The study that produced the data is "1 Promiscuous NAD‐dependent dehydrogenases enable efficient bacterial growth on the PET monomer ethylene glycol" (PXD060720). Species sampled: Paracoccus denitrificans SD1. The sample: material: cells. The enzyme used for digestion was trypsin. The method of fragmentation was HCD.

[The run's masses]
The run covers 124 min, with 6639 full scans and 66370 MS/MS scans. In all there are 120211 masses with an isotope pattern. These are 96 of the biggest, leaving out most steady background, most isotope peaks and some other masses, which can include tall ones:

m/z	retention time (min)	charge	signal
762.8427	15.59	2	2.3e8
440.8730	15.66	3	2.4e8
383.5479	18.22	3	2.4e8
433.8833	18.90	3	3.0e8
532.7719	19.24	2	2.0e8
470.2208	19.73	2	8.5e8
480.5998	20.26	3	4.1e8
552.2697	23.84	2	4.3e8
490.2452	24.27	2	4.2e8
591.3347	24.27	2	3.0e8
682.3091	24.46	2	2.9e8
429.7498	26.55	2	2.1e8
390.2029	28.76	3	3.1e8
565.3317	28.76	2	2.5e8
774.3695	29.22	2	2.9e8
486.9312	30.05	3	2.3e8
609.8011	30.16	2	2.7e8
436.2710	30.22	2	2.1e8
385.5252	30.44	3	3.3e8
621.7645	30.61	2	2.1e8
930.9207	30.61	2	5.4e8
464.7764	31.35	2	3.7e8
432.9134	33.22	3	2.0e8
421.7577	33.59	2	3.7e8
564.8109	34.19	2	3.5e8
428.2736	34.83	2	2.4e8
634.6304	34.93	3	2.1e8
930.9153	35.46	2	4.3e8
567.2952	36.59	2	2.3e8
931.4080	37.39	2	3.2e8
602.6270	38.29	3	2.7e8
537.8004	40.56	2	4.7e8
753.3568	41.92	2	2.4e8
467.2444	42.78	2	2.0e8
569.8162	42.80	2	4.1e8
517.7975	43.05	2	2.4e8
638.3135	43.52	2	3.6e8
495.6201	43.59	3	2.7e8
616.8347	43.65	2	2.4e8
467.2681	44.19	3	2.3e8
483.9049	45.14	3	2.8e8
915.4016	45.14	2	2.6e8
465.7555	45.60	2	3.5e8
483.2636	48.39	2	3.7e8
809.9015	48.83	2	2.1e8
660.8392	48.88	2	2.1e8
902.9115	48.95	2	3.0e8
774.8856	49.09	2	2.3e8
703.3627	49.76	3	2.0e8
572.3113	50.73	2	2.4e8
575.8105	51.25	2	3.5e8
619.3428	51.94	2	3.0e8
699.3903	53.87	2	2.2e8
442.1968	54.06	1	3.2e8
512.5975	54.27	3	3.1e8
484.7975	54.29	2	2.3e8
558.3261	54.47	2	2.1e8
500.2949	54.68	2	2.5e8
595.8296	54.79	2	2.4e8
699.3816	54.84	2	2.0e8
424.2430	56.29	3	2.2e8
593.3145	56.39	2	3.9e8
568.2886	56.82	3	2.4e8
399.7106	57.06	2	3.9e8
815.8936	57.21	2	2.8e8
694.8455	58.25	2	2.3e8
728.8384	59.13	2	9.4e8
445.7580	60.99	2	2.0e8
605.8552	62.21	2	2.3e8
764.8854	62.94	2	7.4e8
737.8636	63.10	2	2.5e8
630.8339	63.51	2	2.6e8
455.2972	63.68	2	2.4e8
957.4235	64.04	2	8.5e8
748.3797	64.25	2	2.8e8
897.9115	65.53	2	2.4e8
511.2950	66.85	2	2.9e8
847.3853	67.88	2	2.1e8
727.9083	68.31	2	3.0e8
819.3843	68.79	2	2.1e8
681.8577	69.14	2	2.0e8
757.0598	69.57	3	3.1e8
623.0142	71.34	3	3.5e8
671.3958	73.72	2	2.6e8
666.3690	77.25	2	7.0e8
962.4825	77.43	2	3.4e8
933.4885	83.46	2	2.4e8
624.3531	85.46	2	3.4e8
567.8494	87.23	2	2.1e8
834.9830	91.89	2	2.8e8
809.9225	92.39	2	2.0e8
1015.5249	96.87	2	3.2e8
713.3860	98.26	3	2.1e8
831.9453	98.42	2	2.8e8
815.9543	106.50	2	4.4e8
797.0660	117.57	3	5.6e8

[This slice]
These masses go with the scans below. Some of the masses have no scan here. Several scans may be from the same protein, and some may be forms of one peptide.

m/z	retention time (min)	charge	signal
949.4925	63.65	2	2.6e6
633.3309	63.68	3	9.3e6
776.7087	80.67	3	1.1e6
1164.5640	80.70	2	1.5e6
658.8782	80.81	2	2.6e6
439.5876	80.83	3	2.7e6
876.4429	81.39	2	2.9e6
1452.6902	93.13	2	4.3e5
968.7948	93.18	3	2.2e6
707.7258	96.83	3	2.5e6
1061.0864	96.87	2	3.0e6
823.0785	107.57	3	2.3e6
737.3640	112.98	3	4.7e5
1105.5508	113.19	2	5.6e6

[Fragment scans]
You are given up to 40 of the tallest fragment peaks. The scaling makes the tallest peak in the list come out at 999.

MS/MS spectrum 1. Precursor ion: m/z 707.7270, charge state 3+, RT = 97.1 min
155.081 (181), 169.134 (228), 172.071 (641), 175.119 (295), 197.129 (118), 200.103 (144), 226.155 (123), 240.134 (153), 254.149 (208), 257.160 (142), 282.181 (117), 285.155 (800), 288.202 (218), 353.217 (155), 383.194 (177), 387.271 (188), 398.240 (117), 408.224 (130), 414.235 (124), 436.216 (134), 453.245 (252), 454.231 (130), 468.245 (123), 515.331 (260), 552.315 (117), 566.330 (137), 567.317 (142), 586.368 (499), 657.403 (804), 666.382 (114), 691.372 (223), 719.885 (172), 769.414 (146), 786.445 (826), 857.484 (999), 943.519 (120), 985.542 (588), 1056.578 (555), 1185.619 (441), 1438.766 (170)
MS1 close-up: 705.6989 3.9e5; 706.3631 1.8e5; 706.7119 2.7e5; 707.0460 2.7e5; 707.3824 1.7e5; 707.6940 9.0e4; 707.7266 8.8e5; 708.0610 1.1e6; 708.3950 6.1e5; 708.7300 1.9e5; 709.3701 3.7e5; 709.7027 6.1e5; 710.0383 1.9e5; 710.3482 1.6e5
Putative peptide: GNLLSVVGPVEAQAEAAQVLR [0.99]
From: PhoH-like protein (Pden_3692, A1B8B5)
Explained peaks:
155.081  internal GP
169.134  internal PV-CO
172.071  b2
175.119  y1
197.129  internal PV
200.103  internal AQ
254.149  internal VGP
257.160  a3
285.155  b3
288.202  y2
353.217  internal VVGP
383.194  internal GPVE
387.271  y3
398.240  b4
468.245  b5-NH3
515.331  y4
566.330  b6-H2O
567.317  b6-NH3
586.368  y5
657.403  y6
666.382  b7-NH3
691.372  y13++
719.885  y14++
769.414  y15++
786.445  y7
857.484  y8
985.542  y9
1056.578  y10
1185.619  y11
1438.766  y14

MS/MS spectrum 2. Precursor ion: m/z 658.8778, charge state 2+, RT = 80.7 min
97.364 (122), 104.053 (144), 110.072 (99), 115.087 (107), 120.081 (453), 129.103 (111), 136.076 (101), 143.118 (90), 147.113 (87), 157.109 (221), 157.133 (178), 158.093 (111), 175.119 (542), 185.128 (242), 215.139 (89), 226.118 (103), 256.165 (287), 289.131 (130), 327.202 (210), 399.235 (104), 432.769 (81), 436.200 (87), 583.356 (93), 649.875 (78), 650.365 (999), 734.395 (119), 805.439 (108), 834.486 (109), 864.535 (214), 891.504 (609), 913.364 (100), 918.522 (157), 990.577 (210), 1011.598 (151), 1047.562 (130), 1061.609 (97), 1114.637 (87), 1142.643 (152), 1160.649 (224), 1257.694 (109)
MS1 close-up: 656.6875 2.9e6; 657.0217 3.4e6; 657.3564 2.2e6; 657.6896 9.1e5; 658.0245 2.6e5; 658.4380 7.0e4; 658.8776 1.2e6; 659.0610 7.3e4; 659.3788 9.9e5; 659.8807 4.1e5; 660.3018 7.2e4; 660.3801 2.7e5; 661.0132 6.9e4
Putative peptide: RIEIAPLAFMR [0.99]
From: PhoH-like protein (Pden_3692, A1B8B5)
Explained peaks:
104.053  imm(M)
120.081  imm(F)
157.109  y1-H2O
157.133  internal IA-CO
158.093  y1-NH3
175.119  y1
185.128  internal IA
289.131  y2-NH3
399.235  b3
432.769  b8++
436.200  y3-NH3
583.356  b5
649.875  parent-H2O++
650.365  parent-NH3++
734.395  y6
805.439  y7
864.535  b8
918.522  y8
1011.598  b9
1047.562  y9
1114.637  a10
1142.643  b10
1160.649  y10

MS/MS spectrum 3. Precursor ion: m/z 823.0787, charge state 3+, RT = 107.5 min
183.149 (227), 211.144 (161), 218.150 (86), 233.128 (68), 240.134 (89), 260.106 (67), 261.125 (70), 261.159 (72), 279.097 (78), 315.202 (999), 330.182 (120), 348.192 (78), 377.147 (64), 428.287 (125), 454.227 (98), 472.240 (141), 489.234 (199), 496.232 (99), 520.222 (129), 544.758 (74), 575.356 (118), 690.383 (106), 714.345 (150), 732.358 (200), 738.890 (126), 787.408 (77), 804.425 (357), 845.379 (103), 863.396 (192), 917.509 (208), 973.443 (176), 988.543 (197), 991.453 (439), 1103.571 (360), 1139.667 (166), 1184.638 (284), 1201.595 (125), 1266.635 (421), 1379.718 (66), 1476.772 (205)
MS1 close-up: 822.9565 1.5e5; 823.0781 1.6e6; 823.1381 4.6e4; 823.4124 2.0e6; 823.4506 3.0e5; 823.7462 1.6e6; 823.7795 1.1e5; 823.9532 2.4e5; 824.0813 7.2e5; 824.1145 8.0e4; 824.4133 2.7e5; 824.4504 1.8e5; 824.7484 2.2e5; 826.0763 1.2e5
Putative peptide: EKVDPYMQPLYDALNDFLPAK [0.99]
From: PhoH-like protein (Pden_3692, A1B8B5)
Explained peaks:
183.149  internal PL-CO
211.144  internal PL
218.150  y2
233.128  internal PY-CO
240.134  b2-H2O
260.106  internal MQ
261.125  internal PY
261.159  internal FL
279.097  internal YD
315.202  y3
377.147  internal NDF
428.287  y4
454.227  b4-H2O
472.240  b4
489.234  internal PLYD
496.232  b8++
520.222  internal PYMQ
544.758  b9++
575.356  y5
690.383  y6
714.345  b6-H2O
732.358  b6
738.890  y13++
804.425  y7
845.379  b7-H2O
863.396  b7
917.509  y8
973.443  b8-H2O
988.543  y9
991.453  b8
1103.571  y10
1201.595  b10
1266.635  y11
1379.718  y12
1476.772  y13

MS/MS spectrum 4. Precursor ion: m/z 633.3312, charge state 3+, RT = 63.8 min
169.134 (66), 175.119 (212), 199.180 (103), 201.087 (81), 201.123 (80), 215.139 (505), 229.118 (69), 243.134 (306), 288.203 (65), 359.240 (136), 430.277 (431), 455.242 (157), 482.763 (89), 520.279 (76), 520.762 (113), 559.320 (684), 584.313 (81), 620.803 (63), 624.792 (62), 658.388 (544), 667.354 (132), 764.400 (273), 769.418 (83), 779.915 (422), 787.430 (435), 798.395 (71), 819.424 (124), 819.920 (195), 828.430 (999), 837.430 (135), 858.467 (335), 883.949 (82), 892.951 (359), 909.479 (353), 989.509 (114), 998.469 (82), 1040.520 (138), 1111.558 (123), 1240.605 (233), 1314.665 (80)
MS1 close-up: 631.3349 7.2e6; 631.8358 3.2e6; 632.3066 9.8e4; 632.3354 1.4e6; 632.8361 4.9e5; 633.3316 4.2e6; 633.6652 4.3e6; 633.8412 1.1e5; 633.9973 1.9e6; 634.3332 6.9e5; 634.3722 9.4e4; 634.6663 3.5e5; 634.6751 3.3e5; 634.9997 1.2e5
Putative peptide: LEQGRPVEMAEVEAALR [0.99]
From: PhoH-like protein (Pden_3692, A1B8B5)
Explained peaks:
175.119  y1
201.087  internal AE
201.123  internal VE-CO
215.139  a2
229.118  internal VE
243.134  b2
288.203  y2
359.240  y3
430.277  y4
455.242  b8++
520.762  b9++
559.320  y5
584.313  b5
620.803  b11++
658.388  y6
764.400  y14++
769.418  y7-H2O
787.430  y7
819.424  y15-H2O++
819.920  y15-NH3++
828.430  y15++
858.467  y8
883.949  y16-H2O++
892.951  y16++
909.479  b8
989.509  y9
1040.520  b9
1111.558  b10
1240.605  b11
1314.665  y12

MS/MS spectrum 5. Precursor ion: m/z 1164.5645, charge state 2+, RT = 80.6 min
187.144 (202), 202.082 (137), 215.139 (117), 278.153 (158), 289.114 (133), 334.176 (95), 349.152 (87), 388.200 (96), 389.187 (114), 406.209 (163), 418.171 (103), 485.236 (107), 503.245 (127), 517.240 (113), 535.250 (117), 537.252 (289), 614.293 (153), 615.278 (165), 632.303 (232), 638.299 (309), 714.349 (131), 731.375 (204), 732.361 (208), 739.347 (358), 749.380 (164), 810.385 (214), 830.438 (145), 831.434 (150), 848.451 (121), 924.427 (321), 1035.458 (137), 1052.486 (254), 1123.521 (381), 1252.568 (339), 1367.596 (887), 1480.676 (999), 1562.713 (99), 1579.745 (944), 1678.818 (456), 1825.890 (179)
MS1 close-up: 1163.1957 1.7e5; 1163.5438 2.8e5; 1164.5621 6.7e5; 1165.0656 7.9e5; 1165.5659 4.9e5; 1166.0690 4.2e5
Putative peptide: TLSNSFVVLDEAQNATTMQMK [0.99]
From: PhoH-like protein (Pden_3692, A1B8B5)
Explained peaks:
187.144  a2
202.082  internal SN
215.139  b2
278.153  y2
289.114  internal SNS
334.176  internal SFV
349.152  internal NSF
388.200  y3-H2O
389.187  y3-NH3
406.209  y3
485.236  b5-H2O
503.245  b5
537.252  y4
632.303  b6-H2O
638.299  y5
731.375  b7-H2O
732.361  b7-NH3
739.347  y6
749.380  b7
810.385  y7
830.438  b8-H2O
848.451  b8
924.427  y8
1035.458  y9-NH3
1052.486  y9
1123.521  y10
1252.568  y11
1367.596  y12
1480.676  y13
1562.713  y14-NH3
1579.745  y14
1678.818  y15
1825.890  y16

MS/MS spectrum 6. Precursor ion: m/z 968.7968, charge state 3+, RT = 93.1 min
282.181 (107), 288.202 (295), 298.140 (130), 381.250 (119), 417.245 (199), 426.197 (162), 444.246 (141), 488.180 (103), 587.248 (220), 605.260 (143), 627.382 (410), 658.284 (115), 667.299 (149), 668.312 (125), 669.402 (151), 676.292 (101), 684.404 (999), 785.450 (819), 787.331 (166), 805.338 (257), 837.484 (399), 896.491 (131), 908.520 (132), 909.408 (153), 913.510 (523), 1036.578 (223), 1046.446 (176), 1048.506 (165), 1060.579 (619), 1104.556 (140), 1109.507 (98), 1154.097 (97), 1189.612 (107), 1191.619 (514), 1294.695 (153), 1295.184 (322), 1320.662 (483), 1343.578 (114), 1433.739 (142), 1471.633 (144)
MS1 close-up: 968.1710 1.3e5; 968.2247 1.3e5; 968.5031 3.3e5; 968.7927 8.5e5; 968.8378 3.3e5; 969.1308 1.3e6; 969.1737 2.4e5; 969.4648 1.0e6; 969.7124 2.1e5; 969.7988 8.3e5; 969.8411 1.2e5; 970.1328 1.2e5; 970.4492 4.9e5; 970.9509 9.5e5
Putative peptide: MGSETVAEGPSPAEQLEMFQTGPIELR [0.99]
From: PhoH-like protein (Pden_3692, A1B8B5)
Explained peaks:
288.202  y2
298.140  internal PAE
417.245  y3
426.197  internal PAEQ
488.180  b5-H2O
587.248  b6-H2O
605.260  b6
627.382  y5
658.284  b7-H2O
676.292  b7
684.404  y6
785.450  y7
787.331  b8-H2O
805.338  b8
896.491  y8-NH3
913.510  y8
1046.446  b11
1060.579  y9
1191.619  y10
1320.662  y11
1343.578  b14
1433.739  y12
1471.633  b15

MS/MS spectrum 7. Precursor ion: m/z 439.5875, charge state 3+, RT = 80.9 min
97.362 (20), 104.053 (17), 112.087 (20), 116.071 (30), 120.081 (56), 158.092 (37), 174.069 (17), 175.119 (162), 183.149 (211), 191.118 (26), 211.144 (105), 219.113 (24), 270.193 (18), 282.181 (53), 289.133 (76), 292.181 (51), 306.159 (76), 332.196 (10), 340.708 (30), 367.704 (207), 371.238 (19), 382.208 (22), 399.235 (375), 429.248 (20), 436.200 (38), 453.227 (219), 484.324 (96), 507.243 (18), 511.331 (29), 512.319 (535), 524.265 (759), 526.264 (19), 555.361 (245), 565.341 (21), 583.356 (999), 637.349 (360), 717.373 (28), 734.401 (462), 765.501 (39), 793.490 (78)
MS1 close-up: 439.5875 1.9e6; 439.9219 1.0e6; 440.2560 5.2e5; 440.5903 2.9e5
Same neutral mass as scan 2, at another charge and at about the same time. Recurring here: scan 2's b3, b5, y1 and y6.
Putative peptide: RIEIAPLAFMR [0.99]
From: PhoH-like protein (Pden_3692, A1B8B5)
Explained peaks:
104.053  imm(M)
112.087  imm(R-NH3)
120.081  imm(F)
158.092  y1-NH3
175.119  y1
183.149  internal PL-CO
191.118  b3-H2O++
211.144  internal PL
219.113  internal AF
270.193  b2
282.181  internal IAP
289.133  y2-NH3
292.181  b5++
306.159  y2
332.196  b6-NH3++
340.708  b6++
367.704  y6++
371.238  a3
382.208  b3-NH3
399.235  b3
429.248  internal PLAF
436.200  y3-NH3
453.227  y3
484.324  a4
507.243  y4-NH3
512.319  b4
524.265  y4
555.361  a5
565.341  b5-H2O
583.356  b5
637.349  y5
717.373  y6-NH3
734.401  y6
765.501  a7
793.490  b7

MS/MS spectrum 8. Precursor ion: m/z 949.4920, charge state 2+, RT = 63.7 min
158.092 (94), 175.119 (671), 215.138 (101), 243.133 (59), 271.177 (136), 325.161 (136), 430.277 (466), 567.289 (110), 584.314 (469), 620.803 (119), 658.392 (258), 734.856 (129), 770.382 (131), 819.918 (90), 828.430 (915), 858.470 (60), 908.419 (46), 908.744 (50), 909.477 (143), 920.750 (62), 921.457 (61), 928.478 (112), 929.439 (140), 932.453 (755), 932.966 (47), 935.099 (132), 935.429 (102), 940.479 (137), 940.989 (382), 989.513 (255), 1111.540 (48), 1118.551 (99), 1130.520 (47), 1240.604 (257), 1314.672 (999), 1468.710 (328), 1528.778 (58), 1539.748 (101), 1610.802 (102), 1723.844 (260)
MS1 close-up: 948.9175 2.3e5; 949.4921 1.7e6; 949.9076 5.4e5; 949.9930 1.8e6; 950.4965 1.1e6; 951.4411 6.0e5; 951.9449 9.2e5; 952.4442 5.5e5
The same neutral mass as scan 4, at another charge and at about the same time. The peaks in common include scan 4's b11++, y1, y4, y6, y8, y9, y12 and y15++.
Putative peptide: LEQGRPVEMAEVEAALR [0.99]
From: PhoH-like protein (Pden_3692, A1B8B5)
Explained peaks:
158.092  y1-NH3
175.119  y1
215.138  a2
243.133  b2
271.177  y2-NH3
430.277  y4
567.289  b5-NH3
584.314  b5
620.803  b11++
658.392  y6
734.856  b13++
770.382  b14++
819.918  y15-NH3++
828.430  y15++
858.470  y8
909.477  b8
940.479  parent-H2O++
940.989  parent-NH3++
989.513  y9
1118.551  y10
1240.604  b11
1314.672  y12
1468.710  b13
1539.748  b14
1610.802  b15

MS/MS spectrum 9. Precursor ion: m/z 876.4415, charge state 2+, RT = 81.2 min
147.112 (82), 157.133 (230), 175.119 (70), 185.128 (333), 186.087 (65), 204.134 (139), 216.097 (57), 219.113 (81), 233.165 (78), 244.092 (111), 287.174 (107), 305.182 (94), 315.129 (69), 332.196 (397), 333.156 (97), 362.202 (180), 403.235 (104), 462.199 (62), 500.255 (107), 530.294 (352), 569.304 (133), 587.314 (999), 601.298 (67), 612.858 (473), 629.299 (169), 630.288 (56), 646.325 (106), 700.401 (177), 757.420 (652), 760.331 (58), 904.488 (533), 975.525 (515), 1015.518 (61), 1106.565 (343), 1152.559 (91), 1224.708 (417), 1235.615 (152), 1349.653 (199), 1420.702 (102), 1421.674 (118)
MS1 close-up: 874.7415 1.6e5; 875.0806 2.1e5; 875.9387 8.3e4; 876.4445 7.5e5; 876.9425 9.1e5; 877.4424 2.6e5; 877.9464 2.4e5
Putative peptide: ALFANEMAFGIGPAGTGK [0.99]
From: PhoH-like protein (Pden_3692, A1B8B5)
Explained peaks:
147.112  y1
157.133  a2
185.128  b2
186.087  internal AN
204.134  y2
216.097  internal GTG
219.113  internal FA
244.092  internal NE
287.174  y3-H2O
305.182  y3
315.129  internal ANE
332.196  b3
333.156  internal FAN
362.202  y4
403.235  b4
462.199  internal FANE
500.255  b5-NH3
530.294  y6
569.304  y7-H2O
587.314  y7
629.299  b6-NH3
646.325  b6
700.401  y8
757.420  y9
760.331  b7-NH3
904.488  y10
975.525  y11
1106.565  y12
1235.615  y13
1349.653  y14
1420.702  y15

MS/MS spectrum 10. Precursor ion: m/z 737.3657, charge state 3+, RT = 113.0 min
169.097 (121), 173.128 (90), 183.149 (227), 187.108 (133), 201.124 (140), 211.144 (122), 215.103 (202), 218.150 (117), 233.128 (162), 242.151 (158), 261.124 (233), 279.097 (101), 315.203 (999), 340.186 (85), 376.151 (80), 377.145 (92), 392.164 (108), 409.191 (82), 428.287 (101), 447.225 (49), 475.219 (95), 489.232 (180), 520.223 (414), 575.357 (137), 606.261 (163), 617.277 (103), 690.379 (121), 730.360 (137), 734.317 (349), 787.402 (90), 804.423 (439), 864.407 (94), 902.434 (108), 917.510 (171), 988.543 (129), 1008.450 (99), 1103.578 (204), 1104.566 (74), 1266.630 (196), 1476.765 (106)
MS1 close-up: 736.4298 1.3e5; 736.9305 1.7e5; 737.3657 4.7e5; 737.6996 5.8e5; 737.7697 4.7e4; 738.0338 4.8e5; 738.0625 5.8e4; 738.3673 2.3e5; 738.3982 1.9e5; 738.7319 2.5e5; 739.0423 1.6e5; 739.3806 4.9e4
Relative to scan 3, this peptide measures about 257.14 Da lighter. Shared peaks include scan 3's y5, y6, y7, y8, y9, y10, y11 and y13. Moved by the same mass: that scan's b4 to 215.103 (b2 here), b6 to 475.219 (b4 here), b7 to 606.261 (b5 here), b8 to 734.317 (b6 here).
Putative peptide: VDPYMQPLYDALNDFLPAK [0.99]
From: PhoH-like protein (Pden_3692, A1B8B5)
Explained peaks:
169.097  internal PA
183.149  internal PL-CO
187.108  a2
201.124  y2-NH3
211.144  internal PL
215.103  b2
218.150  y2
233.128  internal PY-CO
261.124  internal PY
279.097  internal YD
315.203  y3
376.151  internal DPY
377.145  internal NDF
392.164  internal PYM
428.287  y4
447.225  a4
475.219  b4
489.232  internal PLYD
520.223  internal PYMQ
575.357  y5
606.261  b5
617.277  internal PYMQP
690.379  y6
730.360  internal PYMQPL
734.317  b6
787.402  y7-NH3
804.423  y7
917.510  y8
988.543  y9
1103.578  y10
1266.630  y11
1476.765  y13

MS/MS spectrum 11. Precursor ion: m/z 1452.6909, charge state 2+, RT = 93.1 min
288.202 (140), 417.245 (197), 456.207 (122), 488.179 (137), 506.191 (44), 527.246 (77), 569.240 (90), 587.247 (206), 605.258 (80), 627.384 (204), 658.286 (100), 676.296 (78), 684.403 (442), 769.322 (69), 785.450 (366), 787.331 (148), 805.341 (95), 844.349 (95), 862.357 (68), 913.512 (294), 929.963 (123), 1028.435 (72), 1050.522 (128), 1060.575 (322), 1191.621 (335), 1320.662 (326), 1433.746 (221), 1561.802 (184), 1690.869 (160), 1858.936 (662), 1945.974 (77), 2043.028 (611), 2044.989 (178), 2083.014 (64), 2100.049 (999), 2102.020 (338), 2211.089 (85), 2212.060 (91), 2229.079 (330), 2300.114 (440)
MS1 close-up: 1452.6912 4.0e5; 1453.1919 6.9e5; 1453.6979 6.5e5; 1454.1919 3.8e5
Same neutral mass as scan 6, at another charge and at about the same time. Shared peaks include scan 6's y5, y6, y7, y8, y9, y10, y11 and y12.
Putative peptide: MGSETVAEGPSPAEQLEMFQTGPIELR [0.98]
From: PhoH-like protein (Pden_3692, A1B8B5)
Explained peaks:
288.202  y2
417.245  y3
488.179  b5-H2O
506.191  b5
587.247  b6-H2O
605.258  b6
627.384  y5
658.286  b7-H2O
676.296  b7
684.403  y6
785.450  y7
787.331  b8-H2O
805.341  b8
844.349  b9-H2O
862.357  b9
913.512  y8
929.963  y16++
1028.435  b11-H2O
1050.522  y19++
1060.575  y9
1191.621  y10
1320.662  y11
1433.746  y12
1561.802  y13
1858.936  y16
1945.974  y17
2043.028  y18
2083.014  y19-NH3
2100.049  y19
2211.089  y20-H2O
2212.060  y20-NH3
2229.079  y20
2300.114  y21

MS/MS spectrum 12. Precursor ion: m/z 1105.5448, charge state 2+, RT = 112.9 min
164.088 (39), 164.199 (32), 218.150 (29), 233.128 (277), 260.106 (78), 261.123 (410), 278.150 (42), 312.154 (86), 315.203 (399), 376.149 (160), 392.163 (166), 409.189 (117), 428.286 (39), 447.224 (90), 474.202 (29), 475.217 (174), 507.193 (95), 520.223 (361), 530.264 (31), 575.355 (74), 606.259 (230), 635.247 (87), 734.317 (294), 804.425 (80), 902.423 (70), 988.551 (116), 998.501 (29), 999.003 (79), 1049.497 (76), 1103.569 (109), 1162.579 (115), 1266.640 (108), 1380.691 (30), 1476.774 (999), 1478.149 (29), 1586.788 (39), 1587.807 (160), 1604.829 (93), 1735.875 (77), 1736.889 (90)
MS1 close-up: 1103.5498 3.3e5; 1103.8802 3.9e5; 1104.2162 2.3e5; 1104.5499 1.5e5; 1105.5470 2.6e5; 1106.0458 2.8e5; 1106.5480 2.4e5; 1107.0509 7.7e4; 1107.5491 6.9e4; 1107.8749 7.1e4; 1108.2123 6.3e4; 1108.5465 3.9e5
Same neutral mass as scan 10, at another charge and at about the same time. The peaks in common include scan 10's y3, y4, y5, y7, y9, y10, y11 and y13.
Putative peptide: VDPYMQPLYDALNDFLPAK [0.99]
From: PhoH-like protein (Pden_3692, A1B8B5)
Explained peaks:
218.150  y2
233.128  internal PY-CO
260.106  internal MQ
261.123  internal PY
312.154  b3
315.203  y3
376.149  internal DPY
392.163  internal PYM
428.286  y4
447.224  a4
475.217  b4
507.193  internal DPYM
520.223  internal PYMQ
575.355  y5
606.259  b5
734.317  b6
804.425  y7
988.551  y9
998.501  y17++
1103.569  y10
1266.640  y11
1476.774  y13
1587.807  y14-NH3
1604.829  y14
1735.875  y15
1736.889  y15 isotope

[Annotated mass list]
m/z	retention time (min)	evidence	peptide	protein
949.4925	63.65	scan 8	LEQGRPVEMAEVEAALR	PhoH-like protein (A1B8B5)
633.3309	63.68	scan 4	LEQGRPVEMAEVEAALR	PhoH-like protein (A1B8B5)
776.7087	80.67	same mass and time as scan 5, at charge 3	TLSNSFVVLDEAQNATTMQMK	PhoH-like protein (A1B8B5)
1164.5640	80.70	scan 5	TLSNSFVVLDEAQNATTMQMK	PhoH-like protein (A1B8B5)
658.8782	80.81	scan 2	RIEIAPLAFMR	PhoH-like protein (A1B8B5)
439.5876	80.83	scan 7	RIEIAPLAFMR	PhoH-like protein (A1B8B5)
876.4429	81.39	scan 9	ALFANEMAFGIGPAGTGK	PhoH-like protein (A1B8B5)
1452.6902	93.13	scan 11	MGSETVAEGPSPAEQLEMFQTGPIELR	PhoH-like protein (A1B8B5)
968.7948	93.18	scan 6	MGSETVAEGPSPAEQLEMFQTGPIELR	PhoH-like protein (A1B8B5)
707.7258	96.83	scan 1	GNLLSVVGPVEAQAEAAQVLR	PhoH-like protein (A1B8B5)
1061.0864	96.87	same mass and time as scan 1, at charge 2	GNLLSVVGPVEAQAEAAQVLR	PhoH-like protein (A1B8B5)
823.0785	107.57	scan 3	EKVDPYMQPLYDALNDFLPAK	PhoH-like protein (A1B8B5)
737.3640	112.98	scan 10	VDPYMQPLYDALNDFLPAK	PhoH-like protein (A1B8B5)
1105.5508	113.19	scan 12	VDPYMQPLYDALNDFLPAK	PhoH-like protein (A1B8B5)

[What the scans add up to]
- Scans 1, 2, 3, 4, 5, 6, 7, 8, 9, 10, 11 and 12: 8 peptides of PhoH-like protein (Pden_3692, A1B8B5). These scans cover residues 52-72, 78-121, 140-157, 199-219, 229-239 and 242-262 of its 375 residues.